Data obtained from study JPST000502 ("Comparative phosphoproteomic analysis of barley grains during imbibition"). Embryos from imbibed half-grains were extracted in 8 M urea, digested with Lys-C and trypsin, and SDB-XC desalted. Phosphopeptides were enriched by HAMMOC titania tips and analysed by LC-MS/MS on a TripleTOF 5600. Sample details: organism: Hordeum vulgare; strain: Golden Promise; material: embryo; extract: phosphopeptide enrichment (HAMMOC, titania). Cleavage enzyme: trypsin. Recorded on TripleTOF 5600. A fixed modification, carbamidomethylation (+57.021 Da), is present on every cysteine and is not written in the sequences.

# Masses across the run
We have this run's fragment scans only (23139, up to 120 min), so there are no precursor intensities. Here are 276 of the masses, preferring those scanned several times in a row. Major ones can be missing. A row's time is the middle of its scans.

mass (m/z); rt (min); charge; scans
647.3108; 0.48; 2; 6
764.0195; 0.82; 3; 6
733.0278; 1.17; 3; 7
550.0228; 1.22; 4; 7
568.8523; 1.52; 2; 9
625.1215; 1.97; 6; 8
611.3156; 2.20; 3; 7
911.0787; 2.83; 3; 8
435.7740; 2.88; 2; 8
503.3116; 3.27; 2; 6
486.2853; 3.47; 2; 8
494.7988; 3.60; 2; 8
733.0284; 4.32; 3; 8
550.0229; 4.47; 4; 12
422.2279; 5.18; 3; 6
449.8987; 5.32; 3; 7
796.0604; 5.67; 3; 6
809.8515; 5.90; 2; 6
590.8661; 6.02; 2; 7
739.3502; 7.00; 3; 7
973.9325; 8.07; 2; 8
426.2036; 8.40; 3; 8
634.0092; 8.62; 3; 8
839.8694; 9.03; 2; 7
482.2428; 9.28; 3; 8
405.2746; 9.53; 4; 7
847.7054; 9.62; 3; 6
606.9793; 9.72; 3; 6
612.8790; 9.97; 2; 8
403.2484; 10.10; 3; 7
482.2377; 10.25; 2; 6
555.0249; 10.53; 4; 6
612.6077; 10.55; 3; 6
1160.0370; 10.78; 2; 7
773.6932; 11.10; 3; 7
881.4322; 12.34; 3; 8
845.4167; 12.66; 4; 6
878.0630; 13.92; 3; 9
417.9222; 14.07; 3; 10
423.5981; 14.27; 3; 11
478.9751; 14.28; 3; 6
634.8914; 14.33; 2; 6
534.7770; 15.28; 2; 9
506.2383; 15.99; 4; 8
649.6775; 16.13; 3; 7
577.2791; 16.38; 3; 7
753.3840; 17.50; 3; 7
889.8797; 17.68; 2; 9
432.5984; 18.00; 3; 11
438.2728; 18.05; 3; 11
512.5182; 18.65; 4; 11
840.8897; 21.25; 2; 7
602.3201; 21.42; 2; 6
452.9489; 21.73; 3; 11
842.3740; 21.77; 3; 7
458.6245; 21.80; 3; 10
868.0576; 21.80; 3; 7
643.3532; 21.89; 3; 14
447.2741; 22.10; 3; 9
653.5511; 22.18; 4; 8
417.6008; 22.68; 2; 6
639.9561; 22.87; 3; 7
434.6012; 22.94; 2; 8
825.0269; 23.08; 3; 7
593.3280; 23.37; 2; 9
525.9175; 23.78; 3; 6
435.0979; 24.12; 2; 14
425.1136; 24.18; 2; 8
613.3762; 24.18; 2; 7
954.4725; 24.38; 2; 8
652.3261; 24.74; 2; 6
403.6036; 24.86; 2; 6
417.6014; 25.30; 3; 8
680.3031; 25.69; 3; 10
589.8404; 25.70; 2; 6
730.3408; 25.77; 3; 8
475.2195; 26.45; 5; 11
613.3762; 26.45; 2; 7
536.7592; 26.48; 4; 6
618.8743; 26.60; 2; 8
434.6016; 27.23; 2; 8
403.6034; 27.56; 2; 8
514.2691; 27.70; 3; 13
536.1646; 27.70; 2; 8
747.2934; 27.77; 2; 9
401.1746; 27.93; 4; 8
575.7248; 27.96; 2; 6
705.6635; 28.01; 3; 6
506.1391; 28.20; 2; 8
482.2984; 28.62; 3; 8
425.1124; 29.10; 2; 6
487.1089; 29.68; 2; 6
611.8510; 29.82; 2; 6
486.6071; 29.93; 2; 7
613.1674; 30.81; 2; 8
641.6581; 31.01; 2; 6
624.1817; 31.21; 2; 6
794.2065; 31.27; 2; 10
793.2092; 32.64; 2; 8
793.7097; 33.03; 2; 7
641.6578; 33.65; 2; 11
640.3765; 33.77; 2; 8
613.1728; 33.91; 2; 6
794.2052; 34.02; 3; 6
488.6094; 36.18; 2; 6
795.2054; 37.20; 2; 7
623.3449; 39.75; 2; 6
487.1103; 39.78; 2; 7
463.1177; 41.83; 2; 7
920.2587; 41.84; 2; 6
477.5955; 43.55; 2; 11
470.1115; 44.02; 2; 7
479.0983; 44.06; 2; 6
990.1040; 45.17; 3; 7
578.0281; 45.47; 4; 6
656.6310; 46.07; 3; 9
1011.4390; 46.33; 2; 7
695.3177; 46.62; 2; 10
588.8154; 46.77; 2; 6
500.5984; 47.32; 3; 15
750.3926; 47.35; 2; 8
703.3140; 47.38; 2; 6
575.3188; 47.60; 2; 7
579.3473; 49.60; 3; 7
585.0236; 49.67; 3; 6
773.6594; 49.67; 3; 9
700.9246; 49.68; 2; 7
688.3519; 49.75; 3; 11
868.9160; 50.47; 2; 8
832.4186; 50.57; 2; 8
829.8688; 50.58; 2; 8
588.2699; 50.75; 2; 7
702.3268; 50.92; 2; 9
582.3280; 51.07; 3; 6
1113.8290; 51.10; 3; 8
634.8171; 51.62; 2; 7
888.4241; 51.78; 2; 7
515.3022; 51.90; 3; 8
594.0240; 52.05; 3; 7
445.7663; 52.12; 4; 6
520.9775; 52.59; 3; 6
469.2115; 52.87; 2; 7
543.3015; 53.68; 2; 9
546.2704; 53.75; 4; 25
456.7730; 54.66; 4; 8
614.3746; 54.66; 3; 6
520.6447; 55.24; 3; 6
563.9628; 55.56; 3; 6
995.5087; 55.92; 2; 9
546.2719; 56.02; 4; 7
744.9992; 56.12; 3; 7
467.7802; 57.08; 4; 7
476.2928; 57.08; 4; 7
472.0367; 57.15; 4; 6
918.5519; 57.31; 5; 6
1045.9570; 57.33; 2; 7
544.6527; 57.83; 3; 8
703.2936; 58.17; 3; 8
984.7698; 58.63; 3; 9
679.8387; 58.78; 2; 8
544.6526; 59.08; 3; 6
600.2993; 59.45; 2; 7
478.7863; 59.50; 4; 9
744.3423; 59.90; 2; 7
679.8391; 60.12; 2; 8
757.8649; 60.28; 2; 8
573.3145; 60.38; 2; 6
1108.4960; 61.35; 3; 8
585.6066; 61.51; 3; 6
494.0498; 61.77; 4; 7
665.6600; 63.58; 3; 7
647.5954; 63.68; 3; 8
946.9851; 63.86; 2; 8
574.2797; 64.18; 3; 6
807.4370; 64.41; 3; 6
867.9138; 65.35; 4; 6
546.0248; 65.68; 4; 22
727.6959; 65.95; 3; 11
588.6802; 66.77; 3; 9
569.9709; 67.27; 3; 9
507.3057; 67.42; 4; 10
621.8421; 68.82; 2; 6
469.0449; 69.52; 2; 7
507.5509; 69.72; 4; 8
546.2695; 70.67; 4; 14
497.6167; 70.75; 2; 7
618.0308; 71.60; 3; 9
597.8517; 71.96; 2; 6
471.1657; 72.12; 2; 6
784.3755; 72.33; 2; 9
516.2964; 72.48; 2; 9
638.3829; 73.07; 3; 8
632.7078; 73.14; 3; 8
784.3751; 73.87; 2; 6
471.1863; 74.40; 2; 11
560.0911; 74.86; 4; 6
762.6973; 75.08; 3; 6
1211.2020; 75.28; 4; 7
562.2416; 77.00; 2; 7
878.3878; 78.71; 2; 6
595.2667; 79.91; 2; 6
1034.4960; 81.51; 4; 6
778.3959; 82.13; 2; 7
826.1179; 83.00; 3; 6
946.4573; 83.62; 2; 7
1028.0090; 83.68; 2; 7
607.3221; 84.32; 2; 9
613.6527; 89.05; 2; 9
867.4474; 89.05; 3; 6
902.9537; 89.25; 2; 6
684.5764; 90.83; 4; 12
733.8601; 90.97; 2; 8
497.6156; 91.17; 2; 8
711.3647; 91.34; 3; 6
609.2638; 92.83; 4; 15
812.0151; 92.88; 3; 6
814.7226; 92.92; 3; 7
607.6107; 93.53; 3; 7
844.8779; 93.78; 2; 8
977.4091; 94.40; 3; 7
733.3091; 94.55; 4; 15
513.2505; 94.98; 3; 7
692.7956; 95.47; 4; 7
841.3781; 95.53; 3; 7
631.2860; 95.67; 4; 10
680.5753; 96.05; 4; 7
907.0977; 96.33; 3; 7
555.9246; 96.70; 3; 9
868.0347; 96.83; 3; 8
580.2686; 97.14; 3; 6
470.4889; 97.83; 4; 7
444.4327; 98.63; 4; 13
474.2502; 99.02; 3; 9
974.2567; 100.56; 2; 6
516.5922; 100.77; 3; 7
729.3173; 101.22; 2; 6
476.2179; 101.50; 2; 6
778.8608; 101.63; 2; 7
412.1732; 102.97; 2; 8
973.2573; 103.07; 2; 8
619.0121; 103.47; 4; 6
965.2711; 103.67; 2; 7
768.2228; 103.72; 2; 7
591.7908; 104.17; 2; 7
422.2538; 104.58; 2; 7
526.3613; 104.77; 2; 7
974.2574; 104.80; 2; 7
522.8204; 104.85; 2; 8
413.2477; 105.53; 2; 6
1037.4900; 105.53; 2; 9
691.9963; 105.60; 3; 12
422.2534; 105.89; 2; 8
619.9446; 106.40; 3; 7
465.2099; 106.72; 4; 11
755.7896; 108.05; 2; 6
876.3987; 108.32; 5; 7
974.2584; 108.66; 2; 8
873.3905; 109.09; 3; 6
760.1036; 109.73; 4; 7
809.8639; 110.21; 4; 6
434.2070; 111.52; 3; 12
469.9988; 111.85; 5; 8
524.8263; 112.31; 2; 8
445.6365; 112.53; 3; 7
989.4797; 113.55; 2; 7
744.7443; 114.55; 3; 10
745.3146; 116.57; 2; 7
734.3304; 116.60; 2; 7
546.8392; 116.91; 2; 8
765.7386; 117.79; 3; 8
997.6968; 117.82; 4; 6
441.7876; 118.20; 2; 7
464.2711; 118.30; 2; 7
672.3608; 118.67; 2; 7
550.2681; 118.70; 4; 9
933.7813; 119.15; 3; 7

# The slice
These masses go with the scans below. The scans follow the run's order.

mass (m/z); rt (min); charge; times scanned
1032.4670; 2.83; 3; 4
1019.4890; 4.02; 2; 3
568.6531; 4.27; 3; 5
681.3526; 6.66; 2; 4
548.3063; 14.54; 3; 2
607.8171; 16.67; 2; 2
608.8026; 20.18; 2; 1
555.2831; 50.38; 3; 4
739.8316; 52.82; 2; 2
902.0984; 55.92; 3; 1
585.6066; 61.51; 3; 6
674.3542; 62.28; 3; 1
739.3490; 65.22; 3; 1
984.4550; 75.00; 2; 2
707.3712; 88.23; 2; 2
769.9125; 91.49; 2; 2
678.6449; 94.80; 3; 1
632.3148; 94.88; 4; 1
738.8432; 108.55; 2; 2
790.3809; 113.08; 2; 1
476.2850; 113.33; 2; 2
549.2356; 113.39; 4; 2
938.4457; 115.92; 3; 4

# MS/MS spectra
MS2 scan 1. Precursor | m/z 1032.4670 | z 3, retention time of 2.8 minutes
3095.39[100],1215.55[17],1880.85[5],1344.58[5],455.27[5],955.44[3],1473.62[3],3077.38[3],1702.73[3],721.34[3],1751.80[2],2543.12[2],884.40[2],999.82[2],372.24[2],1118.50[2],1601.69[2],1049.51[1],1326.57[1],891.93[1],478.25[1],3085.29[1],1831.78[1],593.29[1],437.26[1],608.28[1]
Labelled peaks: 478.25 = y(4), 593.29 = y(5) +D, 884.40 = y(7) +YQ, 955.44 = y(8) +A, 1118.50 = y(9) +Y, 1215.55 = y(10) +P, 608.28 = y(10)++, 1344.58 = y(11) +E, 1473.62 = y(12) +E, 1601.69 = y(13) +Q, 1702.73 = y(14) +T, 1831.78 = y(15) +E, 2543.12 = y(22), 372.24 = b(3) +RSK, 721.34 = b(6) +T[Phospho]PA, 1049.51 = b(9) +SLQ, 1751.80 = b(15), 1880.85 = b(16) +E, 1326.57 = y(11)-H2O, 455.27 = b(4)-H3PO4, 891.93 = b(16)-H3PO4++, 999.82 = precursor-H3PO4+++, 3095.39 = precursor
Call: RSKT[Phospho]PASLQSQETQEEPYAYQDETTK
Reliability: likely
Runners-up: RSKTPAS[Phospho]LQSQETQEEPYAYQDETTK - long shot; RS[Phospho]KTPASLQSQETQEEPYAYQDETTK - long shot

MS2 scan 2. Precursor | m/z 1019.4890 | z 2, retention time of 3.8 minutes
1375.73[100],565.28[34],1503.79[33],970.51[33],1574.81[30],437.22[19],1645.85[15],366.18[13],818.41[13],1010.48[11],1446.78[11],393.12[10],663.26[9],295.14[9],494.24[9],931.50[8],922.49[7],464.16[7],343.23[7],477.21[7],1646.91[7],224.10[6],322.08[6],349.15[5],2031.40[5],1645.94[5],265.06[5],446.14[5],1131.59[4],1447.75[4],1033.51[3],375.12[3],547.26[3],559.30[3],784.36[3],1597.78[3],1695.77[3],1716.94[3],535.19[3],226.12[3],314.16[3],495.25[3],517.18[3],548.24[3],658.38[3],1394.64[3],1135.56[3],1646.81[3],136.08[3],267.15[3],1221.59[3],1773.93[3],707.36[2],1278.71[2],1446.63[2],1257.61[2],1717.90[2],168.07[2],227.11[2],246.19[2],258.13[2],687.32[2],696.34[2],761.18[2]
Labelled peaks: 343.23 = y(3) +PVK, 559.30 = y(5) +TD, 658.38 = y(6) +V, 818.41 = y(7) +C, 931.50 = y(8) +I, 1131.59 = y(10) +LS, 1375.73 = y(12) +PF, 1446.78 = y(13) +A, 1503.79 = y(14) +G, 1574.81 = y(15) +A, 1645.85 = y(16) +A, 1773.93 = y(18) +GA, 265.06 = b(2) +S[Phospho]P, 322.08 = b(3) +G, 393.12 = b(4) +A, 464.16 = b(5) +A, 535.19 = b(6) +A, 663.26 = b(8) +GA, 1695.77 = b(17), 224.10 = b(3)-H3PO4, 295.14 = b(4)-H3PO4, 366.18 = b(5)-H3PO4, 446.14 = b(5)-H2O, 437.22 = b(6)-H3PO4, 517.18 = b(6)-H2O, 494.24 = b(7)-H3PO4, 565.28 = b(8)-H3PO4, 922.49 = b(11)-H3PO4, 1597.78 = b(17)-H3PO4, 970.51 = precursor-H3PO4++, 1010.48 = precursor-H2O++
Call: S[Phospho]PGAAAGAPFLSICVTDPVK
Reliability: near certain

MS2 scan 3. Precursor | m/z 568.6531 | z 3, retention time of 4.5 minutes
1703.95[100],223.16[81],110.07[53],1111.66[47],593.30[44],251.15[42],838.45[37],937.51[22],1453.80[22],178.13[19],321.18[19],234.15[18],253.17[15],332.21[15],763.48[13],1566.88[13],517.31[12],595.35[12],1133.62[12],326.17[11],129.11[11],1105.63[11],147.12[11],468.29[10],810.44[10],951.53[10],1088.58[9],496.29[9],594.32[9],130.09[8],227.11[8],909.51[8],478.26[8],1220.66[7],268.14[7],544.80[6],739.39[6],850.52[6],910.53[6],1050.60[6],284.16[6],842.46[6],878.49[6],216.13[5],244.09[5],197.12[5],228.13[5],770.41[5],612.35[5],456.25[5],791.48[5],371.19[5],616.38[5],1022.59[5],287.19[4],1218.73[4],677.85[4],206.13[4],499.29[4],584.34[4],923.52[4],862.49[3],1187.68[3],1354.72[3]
Labelled peaks: 147.12 = y(1) +K, 234.15 = y(2) +S, 321.18 = y(3) +S, 517.31 = y(5) +PV, 616.38 = y(6) +V, 842.46 = y(8) +PE, 1111.66 = y(10) +LR, 1354.72 = y(12) +QD, 1453.80 = y(13) +V, 1566.88 = y(14) +I, 251.15 = b(2) +HI, 593.30 = b(5) +VQD, 862.49 = b(7) +LR, 1088.58 = b(9) +PE, 544.80 = b(9)++, 594.32 = b(10)++ +V, 216.13 = y(2)-H2O, 499.29 = y(5)-H2O, 332.21 = b(3)-H2O, 770.41 = b(14)-H2O++, 223.16 = a(2), 1703.95 = precursor, 284.16 = PVS internal, 326.17 = PEV internal, 371.19 = PVSS internal, 456.25 = IVQD internal, 496.29 = LRPE internal, 110.07 = imm(H)
Call: HIVQDLRPEVPVSSK
Reliability: near certain

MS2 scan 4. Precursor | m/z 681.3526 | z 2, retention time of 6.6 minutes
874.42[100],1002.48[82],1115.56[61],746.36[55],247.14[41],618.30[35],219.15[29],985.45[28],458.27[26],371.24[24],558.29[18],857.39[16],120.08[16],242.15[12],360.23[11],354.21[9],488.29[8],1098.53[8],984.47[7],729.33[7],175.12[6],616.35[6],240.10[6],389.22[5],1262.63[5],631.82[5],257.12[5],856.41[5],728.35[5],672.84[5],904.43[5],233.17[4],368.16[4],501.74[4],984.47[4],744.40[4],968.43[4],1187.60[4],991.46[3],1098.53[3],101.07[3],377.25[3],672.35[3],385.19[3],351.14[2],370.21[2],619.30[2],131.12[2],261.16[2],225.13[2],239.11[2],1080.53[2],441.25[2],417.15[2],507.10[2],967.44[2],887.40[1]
Labelled peaks: 175.12 = y(1) +R, 371.24 = y(3) +PV, 458.27 = y(4) +S, 618.30 = y(5) +C, 746.36 = y(6) +Q, 874.42 = y(7) +Q, 1002.48 = y(8) +Q, 501.74 = y(8)++, 1115.56 = y(9) +L, 558.29 = y(9)++, 1262.63 = y(10) +F, 631.82 = y(10)++, 247.14 = b(2) +VF, 360.23 = b(3) +L, 488.29 = b(4) +Q, 616.35 = b(5) +Q, 744.40 = b(6) +Q, 904.43 = b(7) +C, 991.46 = b(8) +S, 1187.60 = b(10) +PV, 354.21 = y(3)-NH3, 441.25 = y(4)-NH3, 728.35 = y(6)-H2O, 729.33 = y(6)-NH3, 856.41 = y(7)-H2O, 857.39 = y(7)-NH3, 984.47 = y(8)-H2O, 985.45 = y(8)-NH3, 1098.53 = y(9)-NH3, 887.40 = b(7)-NH3, 219.15 = a(2), 672.35 = precursor-H2O++, 672.84 = precursor-NH3++, 242.15 = LQ internal, 257.12 = QQ internal, 370.21 = LQQ internal, 389.22 = FLQ internal, 417.15 = QQC internal, 101.07 = imm(Q), 120.08 = imm(F)
Call: VFLQQQCSPVR
Reliability: near certain

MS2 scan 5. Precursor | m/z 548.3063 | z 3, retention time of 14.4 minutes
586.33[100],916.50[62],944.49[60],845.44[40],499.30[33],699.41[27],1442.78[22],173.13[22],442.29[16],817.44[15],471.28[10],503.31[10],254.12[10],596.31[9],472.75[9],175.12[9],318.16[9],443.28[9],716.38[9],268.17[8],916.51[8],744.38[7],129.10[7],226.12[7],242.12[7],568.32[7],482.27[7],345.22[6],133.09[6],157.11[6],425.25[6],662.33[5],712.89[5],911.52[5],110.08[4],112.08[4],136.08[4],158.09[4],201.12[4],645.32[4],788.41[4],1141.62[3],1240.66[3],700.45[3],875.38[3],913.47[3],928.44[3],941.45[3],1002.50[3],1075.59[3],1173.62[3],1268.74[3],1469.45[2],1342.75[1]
Labelled peaks: 175.12 = y(1) +R, 499.30 = y(5), 586.33 = y(6) +S, 699.41 = y(7) +L, 1075.59 = y(11), 1442.78 = y(14) +NRP, 201.12 = b(2) +TV, 568.32 = b(5) +NRP, 788.41 = b(7) +YG, 845.44 = b(8) +G, 944.49 = b(9) +V, 472.75 = b(9)++, 157.11 = y(1)-H2O, 158.09 = y(1)-NH3, 425.25 = y(4)-NH3, 482.27 = y(5)-NH3, 712.89 = y(14)-H2O++, 173.13 = a(2), 916.50 = a(9), 268.17 = PAV internal
Call: TVNRPYGGVLSGPAVR
Reliability: near certain

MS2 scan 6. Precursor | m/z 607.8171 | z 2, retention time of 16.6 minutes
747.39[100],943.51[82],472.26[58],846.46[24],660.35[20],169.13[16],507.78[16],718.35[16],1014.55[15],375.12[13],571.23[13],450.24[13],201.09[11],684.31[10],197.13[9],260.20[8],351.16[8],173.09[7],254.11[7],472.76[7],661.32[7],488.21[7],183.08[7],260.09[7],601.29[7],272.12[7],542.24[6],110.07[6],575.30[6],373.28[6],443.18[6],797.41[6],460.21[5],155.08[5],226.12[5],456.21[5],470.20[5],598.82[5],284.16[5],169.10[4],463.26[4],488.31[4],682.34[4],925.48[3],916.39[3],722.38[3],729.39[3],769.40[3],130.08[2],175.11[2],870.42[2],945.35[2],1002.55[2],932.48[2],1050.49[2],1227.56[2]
Labelled peaks: 260.20 = y(2) +LK, 373.28 = y(3) +L, 488.31 = y(4) +D, 660.35 = y(6) +GD, 747.39 = y(7) +S, 846.46 = y(8) +V, 943.51 = y(9) +P, 472.26 = y(9)++, 1014.55 = y(10) +A, 507.78 = y(10)++, 201.09 = b(2) +EA, 272.12 = b(3) +A, 130.08 = y(1)-NH3, 463.26 = y(9)-H2O++, 183.08 = b(2)-H2O, 254.11 = b(3)-H2O, 351.16 = b(4)-H2O, 450.24 = b(5)-H2O, 173.09 = a(2), 598.82 = precursor-H2O++, 169.10 = AP internal, 169.13 = PV-CO internal, 197.13 = PV internal, 260.09 = SGD internal, 375.12 = SGDD internal, 456.21 = PVSGD internal
Call: EAAPVSGDDLLK
Reliability: near certain

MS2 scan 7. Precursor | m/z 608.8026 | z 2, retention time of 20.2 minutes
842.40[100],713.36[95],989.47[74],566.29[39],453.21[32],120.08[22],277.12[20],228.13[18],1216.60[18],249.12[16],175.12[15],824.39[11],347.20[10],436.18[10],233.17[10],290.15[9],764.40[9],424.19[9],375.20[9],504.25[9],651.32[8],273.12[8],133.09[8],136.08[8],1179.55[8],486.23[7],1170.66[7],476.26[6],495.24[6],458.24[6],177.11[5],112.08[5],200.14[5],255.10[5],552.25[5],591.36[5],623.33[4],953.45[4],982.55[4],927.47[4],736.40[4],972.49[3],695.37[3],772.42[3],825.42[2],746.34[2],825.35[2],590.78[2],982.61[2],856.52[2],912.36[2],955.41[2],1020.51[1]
Labelled peaks: 175.12 = y(1) +R, 290.15 = y(2) +D, 453.21 = y(3) +Y, 566.29 = y(4) +L, 713.36 = y(5) +F, 842.40 = y(6) +E, 989.47 = y(7) +F, 495.24 = y(7)++, 228.13 = b(3) +GGL, 375.20 = b(4) +F, 504.25 = b(5) +E, 651.32 = b(6) +F, 764.40 = b(7) +L, 927.47 = b(8) +Y, 273.12 = y(2)-NH3, 436.18 = y(3)-NH3, 824.39 = y(6)-H2O, 486.23 = b(5)-H2O, 200.14 = a(3), 736.40 = a(7), 1216.60 = precursor, 249.12 = FE-CO internal, 277.12 = FE internal, 424.19 = FEF internal, 120.08 = imm(F), 136.08 = imm(Y)
Call: GGLFEFLYDR
Reliability: near certain

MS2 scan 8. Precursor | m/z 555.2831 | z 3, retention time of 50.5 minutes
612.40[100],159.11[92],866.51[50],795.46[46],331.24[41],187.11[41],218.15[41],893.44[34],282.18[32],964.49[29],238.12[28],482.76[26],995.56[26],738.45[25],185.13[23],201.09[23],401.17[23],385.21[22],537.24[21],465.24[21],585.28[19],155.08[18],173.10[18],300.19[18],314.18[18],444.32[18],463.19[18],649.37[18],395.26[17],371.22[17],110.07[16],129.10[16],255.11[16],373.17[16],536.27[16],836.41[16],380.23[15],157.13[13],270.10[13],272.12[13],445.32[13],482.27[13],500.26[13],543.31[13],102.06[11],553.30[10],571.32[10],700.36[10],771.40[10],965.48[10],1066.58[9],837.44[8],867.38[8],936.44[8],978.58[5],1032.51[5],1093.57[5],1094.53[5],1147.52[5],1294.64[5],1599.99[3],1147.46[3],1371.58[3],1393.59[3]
Labelled peaks: 218.15 = y(2) +AK, 331.24 = y(3) +I, 444.32 = y(4) +L, 612.40 = y(6) +PA, 836.41 = y(8) +GS[Phospho], 893.44 = y(9) +G, 964.49 = y(10) +A, 482.76 = y(10)++, 187.11 = b(2) +SV, 300.19 = b(3) +I, 371.22 = b(4) +A, 500.26 = b(5) +E, 571.32 = b(6) +A, 700.36 = b(7) +E, 771.40 = b(8) +A, 129.10 = y(1)-H2O, 738.45 = y(8)-H3PO4, 795.46 = y(9)-H3PO4, 866.51 = y(10)-H3PO4, 995.56 = y(11)-H3PO4, 1066.58 = y(12)-H3PO4, 1147.52 = y(12)-NH3, 282.18 = b(3)-H2O, 482.27 = b(5)-H2O, 553.30 = b(6)-H2O, 159.11 = a(2), 543.31 = a(6), 201.09 = AE internal, 272.12 = AEA internal, 102.06 = imm(E)
Call: SVIAEAEAGGS[Phospho]PALIAK
Reliability: near certain

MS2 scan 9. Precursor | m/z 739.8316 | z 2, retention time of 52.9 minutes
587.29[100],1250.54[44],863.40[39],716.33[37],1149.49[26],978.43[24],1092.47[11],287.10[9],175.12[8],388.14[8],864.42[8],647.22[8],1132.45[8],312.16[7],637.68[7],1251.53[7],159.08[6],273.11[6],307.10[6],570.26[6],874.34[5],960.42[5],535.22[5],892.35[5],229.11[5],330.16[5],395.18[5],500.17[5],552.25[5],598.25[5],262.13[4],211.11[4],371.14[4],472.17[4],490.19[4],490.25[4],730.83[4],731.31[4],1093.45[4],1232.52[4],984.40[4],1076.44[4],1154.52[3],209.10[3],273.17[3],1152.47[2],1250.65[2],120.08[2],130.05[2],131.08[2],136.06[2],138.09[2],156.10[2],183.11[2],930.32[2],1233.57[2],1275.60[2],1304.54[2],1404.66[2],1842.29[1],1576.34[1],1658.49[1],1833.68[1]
Labelled peaks: 175.12 = y(1) +R, 490.25 = y(3) +WE, 587.29 = y(4) +P, 716.33 = y(5) +E, 863.40 = y(6) +F, 978.43 = y(7) +D, 1092.47 = y(8) +N, 1149.49 = y(9) +G, 1250.54 = y(10) +T, 330.16 = b(3) +EVT, 892.35 = b(8), 1304.54 = b(11) +PWE, 570.26 = y(4)-NH3, 960.42 = y(7)-H2O, 1132.45 = y(9)-NH3, 1232.52 = y(10)-H2O, 211.11 = b(2)-H2O, 312.16 = b(3)-H2O, 598.25 = b(6)-H2O, 874.34 = b(8)-H2O, 730.83 = precursor-H2O++, 731.31 = precursor-NH3++, 287.10 = GND internal, 388.14 = TGND internal, 120.08 = imm(F)
Call: EVTGNDFEPWER
Reliability: near certain

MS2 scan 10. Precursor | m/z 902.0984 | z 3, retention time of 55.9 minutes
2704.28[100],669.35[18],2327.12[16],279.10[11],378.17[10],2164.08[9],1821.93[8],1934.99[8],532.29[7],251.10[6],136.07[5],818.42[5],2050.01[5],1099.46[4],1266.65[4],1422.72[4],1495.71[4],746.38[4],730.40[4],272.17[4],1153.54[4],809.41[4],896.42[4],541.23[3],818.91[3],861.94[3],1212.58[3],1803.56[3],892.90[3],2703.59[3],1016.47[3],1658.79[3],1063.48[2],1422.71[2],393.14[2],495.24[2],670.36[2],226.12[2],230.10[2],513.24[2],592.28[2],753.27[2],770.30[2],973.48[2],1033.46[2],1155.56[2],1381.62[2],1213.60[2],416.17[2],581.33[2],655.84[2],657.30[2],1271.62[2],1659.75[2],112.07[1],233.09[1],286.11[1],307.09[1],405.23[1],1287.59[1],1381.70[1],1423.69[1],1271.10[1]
Labelled peaks: 272.17 = y(2) +PR, 532.29 = y(4) +PY, 669.35 = y(5) +H, 1212.58 = y(11), 1422.71 = y(13) +PI, 818.42 = y(15)++ +GR, 1821.93 = y(17) +GE, 1934.99 = y(18) +L, 2050.01 = y(19) +D, 2164.08 = y(20) +N, 2327.12 = y(21) +Y, 1213.60 = y(22)++ +V, 1271.10 = y(23)++ +D, 279.10 = b(2) +YD, 378.17 = b(3) +V, 541.23 = b(4) +Y, 770.30 = b(6) +ND, 809.41 = y(15)-H2O++, 1155.56 = y(21)-NH3++, 753.27 = b(6)-NH3, 251.10 = a(2), 513.24 = a(4), 896.42 = precursor-NH3+++, 2704.28 = precursor, 136.07 = imm(Y)
Call: YDVYNDLGEGRPILGGNSDHPYPR
Reliability: near certain

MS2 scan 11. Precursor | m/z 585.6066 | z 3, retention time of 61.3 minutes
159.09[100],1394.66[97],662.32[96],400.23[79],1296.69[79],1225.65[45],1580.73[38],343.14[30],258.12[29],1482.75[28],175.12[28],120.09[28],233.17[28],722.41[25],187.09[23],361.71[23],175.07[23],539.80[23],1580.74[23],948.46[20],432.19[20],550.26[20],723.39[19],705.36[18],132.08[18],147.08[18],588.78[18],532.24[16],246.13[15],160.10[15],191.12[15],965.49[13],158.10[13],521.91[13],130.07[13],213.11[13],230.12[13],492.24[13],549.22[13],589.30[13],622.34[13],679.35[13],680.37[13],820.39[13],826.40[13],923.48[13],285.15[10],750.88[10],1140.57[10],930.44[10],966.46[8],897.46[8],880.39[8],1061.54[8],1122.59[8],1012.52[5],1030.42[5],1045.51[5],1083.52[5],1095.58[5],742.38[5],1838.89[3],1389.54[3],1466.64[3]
Labelled peaks: 400.23 = y(3) +PQR, 820.39 = y(6) +PRS[Phospho], 532.24 = y(8)++ +NE, 588.78 = y(9)++ +L, 662.32 = y(10)++ +F, 1394.66 = y(11) +A, 1580.73 = y(12) +W, 175.07 = b(2) +SS, 432.19 = b(4) +WA, 549.22 = y(4)-H2O, 722.41 = y(6)-H3PO4, 361.71 = y(6)-H3PO4++, 965.49 = y(8)-H3PO4, 539.80 = y(9)-H3PO4++, 1225.65 = y(10)-H3PO4, 1296.69 = y(11)-H3PO4, 1482.75 = y(12)-H3PO4, 343.14 = b(3)-H2O, 147.08 = a(2), 258.12 = WA internal, 159.09 = imm(W)
Call: SSWAFLNEPRS[Phospho]PQR
Reliability: near certain

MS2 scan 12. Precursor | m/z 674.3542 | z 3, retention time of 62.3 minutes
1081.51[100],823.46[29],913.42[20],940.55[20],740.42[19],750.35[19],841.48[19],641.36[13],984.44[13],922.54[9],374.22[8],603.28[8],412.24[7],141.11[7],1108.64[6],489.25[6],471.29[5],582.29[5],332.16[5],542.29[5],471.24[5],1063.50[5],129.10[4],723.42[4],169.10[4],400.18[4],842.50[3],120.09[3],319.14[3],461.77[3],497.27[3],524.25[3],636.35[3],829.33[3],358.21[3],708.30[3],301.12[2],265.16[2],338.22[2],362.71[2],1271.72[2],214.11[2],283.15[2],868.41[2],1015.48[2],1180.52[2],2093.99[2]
Labelled peaks: 374.22 = y(3) +AQR, 489.25 = y(4) +D, 603.28 = y(5) +N, 750.35 = y(6) +F, 913.42 = y(7) +Y, 984.44 = y(8) +A, 1081.51 = y(9) +P, 542.29 = b(5), 641.36 = b(6) +V, 740.42 = b(7) +V, 841.48 = b(8) +T, 940.55 = b(9) +V, 1108.64 = b(11) +PA, 1271.72 = b(12) +Y, 636.35 = b(12)++, 1063.50 = y(9)-H2O, 338.22 = b(3)-H2O, 823.46 = b(8)-H2O, 412.24 = b(8)-H2O++, 922.54 = b(9)-H2O, 461.77 = b(9)-H2O++, 169.10 = PA internal, 332.16 = PAY internal, 400.18 = NDAV internal, 708.30 = PAYFND internal
Call: KINDAVVTVPAYFNDAQR
Reliability: near certain

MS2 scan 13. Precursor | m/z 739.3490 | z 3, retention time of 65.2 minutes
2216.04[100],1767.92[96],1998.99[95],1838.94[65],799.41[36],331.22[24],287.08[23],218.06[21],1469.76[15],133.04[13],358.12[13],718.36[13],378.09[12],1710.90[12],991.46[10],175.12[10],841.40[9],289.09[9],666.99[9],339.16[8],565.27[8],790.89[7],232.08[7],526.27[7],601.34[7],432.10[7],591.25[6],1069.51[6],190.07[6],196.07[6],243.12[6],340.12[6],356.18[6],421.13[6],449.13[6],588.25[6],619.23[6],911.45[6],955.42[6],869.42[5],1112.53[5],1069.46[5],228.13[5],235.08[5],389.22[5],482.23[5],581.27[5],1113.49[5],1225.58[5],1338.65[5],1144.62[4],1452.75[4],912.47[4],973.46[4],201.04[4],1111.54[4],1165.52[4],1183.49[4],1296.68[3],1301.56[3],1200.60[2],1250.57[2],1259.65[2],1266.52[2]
Labelled peaks: 175.12 = y(1) +R, 331.22 = y(2) +R, 565.27 = y(10)++, 1469.76 = y(13) +NLL, 799.41 = y(14)++ +Q, 1710.90 = y(15) +I, 1767.92 = y(16) +G, 1838.94 = y(17) +A, 1998.99 = y(18) +C, 218.06 = b(2) +GC, 378.09 = b(3) +C, 449.13 = b(4) +A, 619.23 = b(6) +GI, 526.27 = y(4)-NH3, 841.40 = y(7)-NH3, 911.45 = y(8)-H2O, 1111.54 = y(10)-H2O, 1112.53 = y(10)-NH3, 1225.58 = y(11)-NH3, 790.89 = y(14)-NH3++, 1069.51 = b(10)-H2O, 190.07 = a(2), 421.13 = a(4), 2216.04 = precursor, 232.08 = CA internal, 133.04 = imm(C(cam))
Call: GCCAGIQNLLAEANNSPDRR
Reliability: very likely

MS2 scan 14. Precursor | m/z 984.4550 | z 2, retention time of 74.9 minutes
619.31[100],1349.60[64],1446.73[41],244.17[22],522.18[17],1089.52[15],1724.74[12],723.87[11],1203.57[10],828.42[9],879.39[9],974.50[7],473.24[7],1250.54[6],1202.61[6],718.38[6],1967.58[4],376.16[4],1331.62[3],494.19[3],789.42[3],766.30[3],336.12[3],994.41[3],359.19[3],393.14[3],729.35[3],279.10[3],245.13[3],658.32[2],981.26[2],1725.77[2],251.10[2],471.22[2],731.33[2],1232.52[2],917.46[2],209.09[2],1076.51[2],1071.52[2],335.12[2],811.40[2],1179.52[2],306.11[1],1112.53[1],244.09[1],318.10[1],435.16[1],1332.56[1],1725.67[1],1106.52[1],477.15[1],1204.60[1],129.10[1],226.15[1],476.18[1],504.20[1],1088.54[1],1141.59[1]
Labelled peaks: 244.17 = y(2) +PK, 359.19 = y(3) +D, 619.31 = y(5) +PY, 718.38 = y(6) +V, 789.42 = y(7) +A, 917.46 = y(8) +Q, 974.50 = y(9) +G, 1089.52 = y(10) +D, 1202.61 = y(11) +I, 1446.73 = y(13) +PF, 723.87 = y(13)++, 279.10 = b(2) +DY, 336.12 = b(3) +G, 393.14 = b(4) +G, 522.18 = b(5) +E, 766.30 = b(7) +PF, 879.39 = b(8) +I, 994.41 = b(9) +D, 1250.54 = b(12) +GQA, 1349.60 = b(13) +V, 1724.74 = b(16) +PYD, 129.10 = y(1)-H2O, 226.15 = y(2)-H2O, 1071.52 = y(10)-H2O, 1232.52 = b(12)-H2O, 1332.56 = b(13)-NH3, 251.10 = a(2), 494.19 = a(5), 244.09 = GGE internal, 245.13 = PF internal, 473.24 = PFID internal, 658.32 = PFIDGQ internal
Call: DYGGEPFIDGQAVPYDPK
Reliability: near certain

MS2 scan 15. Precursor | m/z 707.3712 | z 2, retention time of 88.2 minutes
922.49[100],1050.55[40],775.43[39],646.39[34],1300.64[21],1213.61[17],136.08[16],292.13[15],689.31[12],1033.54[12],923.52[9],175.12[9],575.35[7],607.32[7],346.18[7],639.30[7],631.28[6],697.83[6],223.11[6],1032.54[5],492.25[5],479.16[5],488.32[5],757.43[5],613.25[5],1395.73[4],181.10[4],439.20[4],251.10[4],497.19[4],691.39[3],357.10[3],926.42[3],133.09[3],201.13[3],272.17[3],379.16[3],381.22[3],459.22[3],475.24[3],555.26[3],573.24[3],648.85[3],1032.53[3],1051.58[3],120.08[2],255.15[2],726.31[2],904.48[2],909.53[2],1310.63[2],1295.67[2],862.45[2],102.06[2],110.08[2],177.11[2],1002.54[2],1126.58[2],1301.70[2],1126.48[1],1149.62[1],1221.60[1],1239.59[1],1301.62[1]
Labelled peaks: 175.12 = y(1) +R, 488.32 = y(4) +SLL, 575.35 = y(5) +S, 646.39 = y(6) +A, 775.43 = y(7) +E, 922.49 = y(8) +F, 1050.55 = y(9) +Q, 1213.61 = y(10) +Y, 607.32 = y(10)++, 1300.64 = y(11) +S, 201.13 = b(2) +IS, 492.25 = b(4) +YQ, 639.30 = b(5) +F, 926.42 = b(8) +EAS, 757.43 = y(7)-H2O, 904.48 = y(8)-H2O, 1032.54 = y(9)-H2O, 1033.54 = y(9)-NH3, 346.18 = b(3)-H2O, 1221.60 = b(11)-H2O, 251.10 = SY internal, 292.13 = YQ internal, 439.20 = YQF internal, 102.06 = imm(E), 120.08 = imm(F), 136.08 = imm(Y)
Call: ISYQFEASSLLR
Reliability: near certain

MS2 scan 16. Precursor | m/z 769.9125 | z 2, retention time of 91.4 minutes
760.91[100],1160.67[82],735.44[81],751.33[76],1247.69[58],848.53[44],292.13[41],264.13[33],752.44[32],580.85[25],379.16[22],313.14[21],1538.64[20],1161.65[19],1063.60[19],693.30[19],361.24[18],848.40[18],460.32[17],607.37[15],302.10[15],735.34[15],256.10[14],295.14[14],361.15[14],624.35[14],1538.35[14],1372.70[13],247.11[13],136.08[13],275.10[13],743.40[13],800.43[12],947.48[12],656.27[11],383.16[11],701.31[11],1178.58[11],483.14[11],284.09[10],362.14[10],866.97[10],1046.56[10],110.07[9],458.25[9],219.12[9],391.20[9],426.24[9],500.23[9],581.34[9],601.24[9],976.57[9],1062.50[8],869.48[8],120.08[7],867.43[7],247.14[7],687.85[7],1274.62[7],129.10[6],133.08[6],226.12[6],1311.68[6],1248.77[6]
Labelled peaks: 361.24 = y(3) +LTK, 460.32 = y(4) +V, 735.44 = y(7) +GAF, 848.53 = y(8) +I, 976.57 = y(9) +Q, 1063.60 = y(10) +S, 1160.67 = y(11) +P, 580.85 = y(11)++, 1247.69 = y(12) +S, 624.35 = y(12)++, 292.13 = b(2) +QY, 379.16 = b(3) +S, 1178.58 = b(11), 129.10 = y(1)-H2O, 275.10 = b(2)-NH3, 361.15 = b(3)-H2O, 362.14 = b(3)-NH3, 1062.50 = b(10)-NH3, 1274.62 = b(12)-NH3, 264.13 = a(2), 760.91 = precursor-H2O++, 247.14 = FV internal, 120.08 = imm(F)
Call: QYSPSQIGAFVLTK
Reliability: near certain

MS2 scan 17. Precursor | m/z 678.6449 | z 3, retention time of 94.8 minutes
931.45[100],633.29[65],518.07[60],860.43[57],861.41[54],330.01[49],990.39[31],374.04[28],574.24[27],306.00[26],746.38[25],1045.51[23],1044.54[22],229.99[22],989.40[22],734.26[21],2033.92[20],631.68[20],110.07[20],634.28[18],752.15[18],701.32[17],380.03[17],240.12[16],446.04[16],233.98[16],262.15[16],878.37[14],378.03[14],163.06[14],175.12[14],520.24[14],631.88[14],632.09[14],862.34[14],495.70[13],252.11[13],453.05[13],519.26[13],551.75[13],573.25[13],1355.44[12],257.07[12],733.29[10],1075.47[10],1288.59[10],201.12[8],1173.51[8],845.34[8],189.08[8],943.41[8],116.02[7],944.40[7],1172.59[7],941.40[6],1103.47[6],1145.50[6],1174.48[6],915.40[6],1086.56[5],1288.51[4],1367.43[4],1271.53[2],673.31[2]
Labelled peaks: 262.15 = y(2) +SR, 519.26 = y(4) +EQ, 633.29 = y(5) +N, 746.38 = y(6) +I, 860.43 = y(7) +N, 931.45 = y(8) +A, 1044.54 = y(9) +L, 1172.59 = y(10) +Q, 574.24 = b(4), 734.26 = b(5) +C, 862.34 = b(6) +Q, 990.39 = b(7) +Q, 495.70 = b(7)++, 1103.47 = b(8) +L, 701.32 = b(11)++ +ANI, 1271.53 = b(10)-NH3, 878.37 = b(14)-NH3++, 2033.92 = precursor
Call: RQQ[Deamidated]CCQQLANINEQSR
Reliability: toss-up
Runners-up: RQ[Deamidated]QCCQQLANINEQSR - toss-up; RQQCCQ[Deamidated]QLANINEQSR - long shot

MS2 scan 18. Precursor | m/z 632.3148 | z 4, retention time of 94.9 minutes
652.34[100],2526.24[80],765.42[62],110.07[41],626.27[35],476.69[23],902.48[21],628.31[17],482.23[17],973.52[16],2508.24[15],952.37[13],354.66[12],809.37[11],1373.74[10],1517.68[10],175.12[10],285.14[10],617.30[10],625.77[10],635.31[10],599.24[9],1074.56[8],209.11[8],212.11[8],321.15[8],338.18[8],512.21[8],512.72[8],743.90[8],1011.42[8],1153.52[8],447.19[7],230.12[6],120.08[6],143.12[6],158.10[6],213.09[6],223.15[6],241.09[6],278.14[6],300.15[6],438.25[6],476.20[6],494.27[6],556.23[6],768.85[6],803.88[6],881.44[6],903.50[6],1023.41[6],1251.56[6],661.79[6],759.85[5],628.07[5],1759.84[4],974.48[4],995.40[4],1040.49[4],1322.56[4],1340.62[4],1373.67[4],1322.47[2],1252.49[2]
Labelled peaks: 175.12 = y(1) +R, 338.18 = y(2) +Y, 482.23 = y(4) +GS, 652.34 = y(6) +GI, 765.42 = y(7) +L, 902.48 = y(8) +H, 973.52 = y(9) +A, 1074.56 = y(10) +T, 1373.74 = y(13) +DAI, 743.90 = y(14)++ +L, 1153.52 = b(10), 321.15 = y(2)-NH3, 635.31 = y(6)-NH3, 241.09 = b(2)-NH3, 599.24 = b(5)-NH3, 952.37 = b(8)-NH3, 476.20 = b(8)-H2O++, 476.69 = b(8)-NH3++, 1023.41 = b(9)-NH3, 512.21 = b(9)-NH3++, 625.77 = b(11)-H2O++, 626.27 = b(11)-NH3++, 1322.56 = b(12)-NH3, 661.79 = b(12)-NH3++, 768.85 = b(14)-NH3++, 803.88 = b(15)-H2O++, 2526.24 = precursor, 300.15 = DAL internal, 110.07 = imm(H)
Call: QESDRHTDALDAITAHLGIGSYR
Reliability: very likely

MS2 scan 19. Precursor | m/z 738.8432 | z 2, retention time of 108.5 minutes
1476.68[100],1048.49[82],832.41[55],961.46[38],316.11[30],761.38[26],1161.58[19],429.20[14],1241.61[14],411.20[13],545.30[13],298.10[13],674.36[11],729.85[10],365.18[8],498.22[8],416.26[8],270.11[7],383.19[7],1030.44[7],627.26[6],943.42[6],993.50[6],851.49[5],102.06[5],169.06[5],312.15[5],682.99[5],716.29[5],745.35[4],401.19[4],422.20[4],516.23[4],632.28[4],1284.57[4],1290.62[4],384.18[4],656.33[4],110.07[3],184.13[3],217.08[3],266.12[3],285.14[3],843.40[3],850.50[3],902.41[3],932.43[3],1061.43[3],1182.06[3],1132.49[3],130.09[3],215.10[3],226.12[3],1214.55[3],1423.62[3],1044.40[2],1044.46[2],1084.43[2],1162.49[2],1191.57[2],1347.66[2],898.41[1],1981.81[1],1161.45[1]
Labelled peaks: 416.26 = y(3) +QIR, 545.30 = y(4) +E, 674.36 = y(5) +E, 761.38 = y(6) +S, 832.41 = y(7) +A, 961.46 = y(8) +E, 1048.49 = y(9) +S, 1161.58 = y(10) +I, 1290.62 = y(11) +E, 1347.66 = y(12) +G, 316.11 = b(3) +EGE, 429.20 = b(4) +I, 516.23 = b(5) +S, 1061.43 = b(10), 656.33 = y(5)-H2O, 169.06 = b(2)-H2O, 298.10 = b(3)-H2O, 498.22 = b(5)-H2O, 627.26 = b(6)-H2O, 1284.57 = b(12)-H2O, 729.85 = precursor-H2O++, 1476.68 = precursor
Call: EGEISEASEEQIR
Reliability: near certain

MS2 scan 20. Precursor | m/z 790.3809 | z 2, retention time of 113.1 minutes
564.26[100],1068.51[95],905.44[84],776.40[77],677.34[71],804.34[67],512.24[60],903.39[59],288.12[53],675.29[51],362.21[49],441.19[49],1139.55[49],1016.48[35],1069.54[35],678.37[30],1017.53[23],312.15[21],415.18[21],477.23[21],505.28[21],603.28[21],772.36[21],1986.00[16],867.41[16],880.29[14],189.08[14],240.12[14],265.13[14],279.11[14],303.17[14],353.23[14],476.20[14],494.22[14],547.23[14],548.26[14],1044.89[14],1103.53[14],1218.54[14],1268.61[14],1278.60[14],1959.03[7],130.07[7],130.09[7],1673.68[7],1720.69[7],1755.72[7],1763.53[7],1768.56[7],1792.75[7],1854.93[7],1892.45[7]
Labelled peaks: 362.21 = y(3) +SQK, 477.23 = y(4) +D, 564.26 = y(5) +S, 677.34 = y(6) +L, 776.40 = y(7) +V, 905.44 = y(8) +E, 1068.51 = y(9) +Y, 1139.55 = y(10) +A, 1268.61 = y(11) +E, 312.15 = b(3) +[Gln->pyro-Glu]-QIS, 441.19 = b(4) +E, 512.24 = b(5) +A, 675.29 = b(6) +Y, 804.34 = b(7) +E, 903.39 = b(8) +V, 1016.48 = b(9) +L, 1103.53 = b(10) +S, 1218.54 = b(11) +D, 547.23 = y(5)-NH3, 494.22 = b(5)-H2O, 288.12 = SEA internal
Call: [Gln->pyro-Glu]-QISEAYEVLSDSQK
Reliability: near certain

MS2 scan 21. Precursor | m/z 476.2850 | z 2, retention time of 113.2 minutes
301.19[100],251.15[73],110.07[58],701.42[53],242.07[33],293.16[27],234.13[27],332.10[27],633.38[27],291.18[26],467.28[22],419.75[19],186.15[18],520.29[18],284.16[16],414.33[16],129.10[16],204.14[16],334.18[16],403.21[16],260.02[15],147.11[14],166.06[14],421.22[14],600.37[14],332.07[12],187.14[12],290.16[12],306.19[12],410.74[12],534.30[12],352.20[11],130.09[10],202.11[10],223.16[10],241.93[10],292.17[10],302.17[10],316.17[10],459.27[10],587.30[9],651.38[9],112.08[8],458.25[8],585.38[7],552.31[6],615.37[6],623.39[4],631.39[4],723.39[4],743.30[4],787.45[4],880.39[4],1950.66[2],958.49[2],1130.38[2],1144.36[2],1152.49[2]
Labelled peaks: 147.11 = y(1) +K, 204.14 = y(2) +G, 301.19 = y(3) +P, 600.37 = y(6) +ISV, 701.42 = y(7) +T, 419.75 = y(8)++ +H, 251.15 = b(2) +LH, 352.20 = b(3) +T, 552.31 = b(5) +IS, 651.38 = b(6) +V, 129.10 = y(1)-H2O, 130.09 = y(1)-NH3, 284.16 = y(3)-NH3, 410.74 = y(8)-H2O++, 334.18 = b(3)-H2O, 534.30 = b(5)-H2O, 633.38 = b(6)-H2O, 787.45 = b(8)-H2O, 223.16 = a(2), 623.39 = a(6), 467.28 = precursor-H2O++, 110.07 = imm(H)
Call: LHTISVPGK
Reliability: near certain

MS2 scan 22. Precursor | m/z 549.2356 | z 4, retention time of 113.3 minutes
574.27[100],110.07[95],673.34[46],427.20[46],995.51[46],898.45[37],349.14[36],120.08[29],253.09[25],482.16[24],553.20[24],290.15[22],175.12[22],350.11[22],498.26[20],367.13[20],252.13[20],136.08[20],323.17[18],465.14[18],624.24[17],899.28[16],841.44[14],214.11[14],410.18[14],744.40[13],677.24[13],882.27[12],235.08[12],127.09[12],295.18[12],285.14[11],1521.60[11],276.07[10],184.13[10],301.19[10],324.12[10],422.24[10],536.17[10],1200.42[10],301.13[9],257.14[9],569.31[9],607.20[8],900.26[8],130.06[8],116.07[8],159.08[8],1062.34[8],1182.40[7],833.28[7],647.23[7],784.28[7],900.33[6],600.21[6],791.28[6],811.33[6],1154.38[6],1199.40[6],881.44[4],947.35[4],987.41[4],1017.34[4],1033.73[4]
Labelled peaks: 175.12 = y(1) +R, 290.15 = y(2) +D, 427.20 = y(3) +H, 214.11 = y(3)++, 574.27 = y(4) +F, 673.34 = y(5) +V, 841.44 = y(7) +PA, 898.45 = y(8) +G, 995.51 = y(9) +P, 498.26 = y(9)++, 367.13 = b(3) +DNH, 482.16 = b(4) +D, 553.20 = b(5) +A, 624.24 = b(6) +A, 784.28 = b(7) +C, 899.28 = b(8) +D, 1062.34 = b(9) +Y, 1199.40 = b(10) +H, 600.21 = b(10)++, 677.24 = b(12)++ +PG, 1521.60 = b(14) +PA, 410.18 = y(3)-NH3, 881.44 = y(8)-NH3, 350.11 = b(3)-NH3, 465.14 = b(4)-NH3, 536.17 = b(5)-NH3, 607.20 = b(6)-NH3, 882.27 = b(8)-NH3, 1182.40 = b(10)-NH3, 253.09 = HD internal, 323.17 = PGPA internal, 110.07 = imm(H), 120.08 = imm(F), 136.08 = imm(Y)
Call: DNHDAACDYHPGPAVFHDR
Reliability: near certain

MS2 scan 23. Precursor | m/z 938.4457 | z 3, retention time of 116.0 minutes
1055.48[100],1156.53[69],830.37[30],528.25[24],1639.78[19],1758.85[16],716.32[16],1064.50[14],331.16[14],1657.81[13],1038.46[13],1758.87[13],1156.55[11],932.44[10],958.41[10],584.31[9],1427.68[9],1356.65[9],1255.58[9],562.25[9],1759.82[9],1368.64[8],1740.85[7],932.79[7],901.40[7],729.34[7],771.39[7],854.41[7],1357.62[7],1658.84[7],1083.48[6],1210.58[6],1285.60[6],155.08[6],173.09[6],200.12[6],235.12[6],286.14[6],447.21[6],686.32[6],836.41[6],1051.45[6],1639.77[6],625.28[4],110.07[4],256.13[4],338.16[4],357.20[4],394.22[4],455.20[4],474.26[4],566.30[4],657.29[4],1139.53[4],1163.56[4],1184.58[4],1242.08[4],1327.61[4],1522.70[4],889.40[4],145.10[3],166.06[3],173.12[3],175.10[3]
Labelled peaks: 562.25 = y(5), 716.32 = y(7) +PG, 830.37 = y(9) +GG, 901.40 = y(10) +A, 958.41 = y(11) +G, 1055.48 = y(12) +P, 528.25 = y(12)++, 1156.53 = y(13) +T, 1255.58 = y(14) +V, 1356.65 = y(15) +T, 1427.68 = y(16) +A, 1242.08 = y(28)++, 331.16 = b(4), 584.31 = b(7) +PGV, 1184.58 = b(14), 1285.60 = b(15) +T, 1657.81 = b(19), 1758.85 = b(20) +T, 1038.46 = y(12)-NH3, 155.08 = b(2)-H2O, 566.30 = b(7)-H2O, 1368.64 = b(16)-H2O, 1639.78 = b(19)-H2O, 1740.85 = b(20)-H2O, 145.10 = a(2), 932.44 = precursor-H2O+++
Call: ATGTPGVGAQDGATTTATVTPGAGGPGN[Deamidated]GQDK
Reliability: likely

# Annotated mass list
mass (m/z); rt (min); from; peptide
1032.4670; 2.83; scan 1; RSKT[Phospho]PASLQSQETQEEPYAYQDETTK (site uncertain)
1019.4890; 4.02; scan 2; S[Phospho]PGAAAGAPFLSICVTDPVK
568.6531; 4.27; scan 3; HIVQDLRPEVPVSSK
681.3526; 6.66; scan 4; VFLQQQCSPVR
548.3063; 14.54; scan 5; TVNRPYGGVLSGPAVR
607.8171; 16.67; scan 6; EAAPVSGDDLLK
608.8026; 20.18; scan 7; GGLFEFLYDR
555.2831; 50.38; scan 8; SVIAEAEAGGS[Phospho]PALIAK
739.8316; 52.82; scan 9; EVTGNDFEPWER
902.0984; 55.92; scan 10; YDVYNDLGEGRPILGGNSDHPYPR
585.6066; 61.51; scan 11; SSWAFLNEPRS[Phospho]PQR
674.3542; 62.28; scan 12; KINDAVVTVPAYFNDAQR
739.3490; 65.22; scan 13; GCCAGIQNLLAEANNSPDRR
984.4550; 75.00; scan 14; DYGGEPFIDGQAVPYDPK
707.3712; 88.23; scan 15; ISYQFEASSLLR
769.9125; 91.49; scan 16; QYSPSQIGAFVLTK
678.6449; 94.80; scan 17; RQQ[Deamidated]CCQQLANINEQSR (site uncertain)
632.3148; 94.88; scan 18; QESDRHTDALDAITAHLGIGSYR
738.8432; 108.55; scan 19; EGEISEASEEQIR
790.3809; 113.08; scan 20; [Gln->pyro-Glu]-QISEAYEVLSDSQK
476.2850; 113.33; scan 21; LHTISVPGK
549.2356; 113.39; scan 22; DNHDAACDYHPGPAVFHDR
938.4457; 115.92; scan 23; ATGTPGVGAQDGATTTATVTPGAGGPGN[Deamidated]GQDK (uncertain)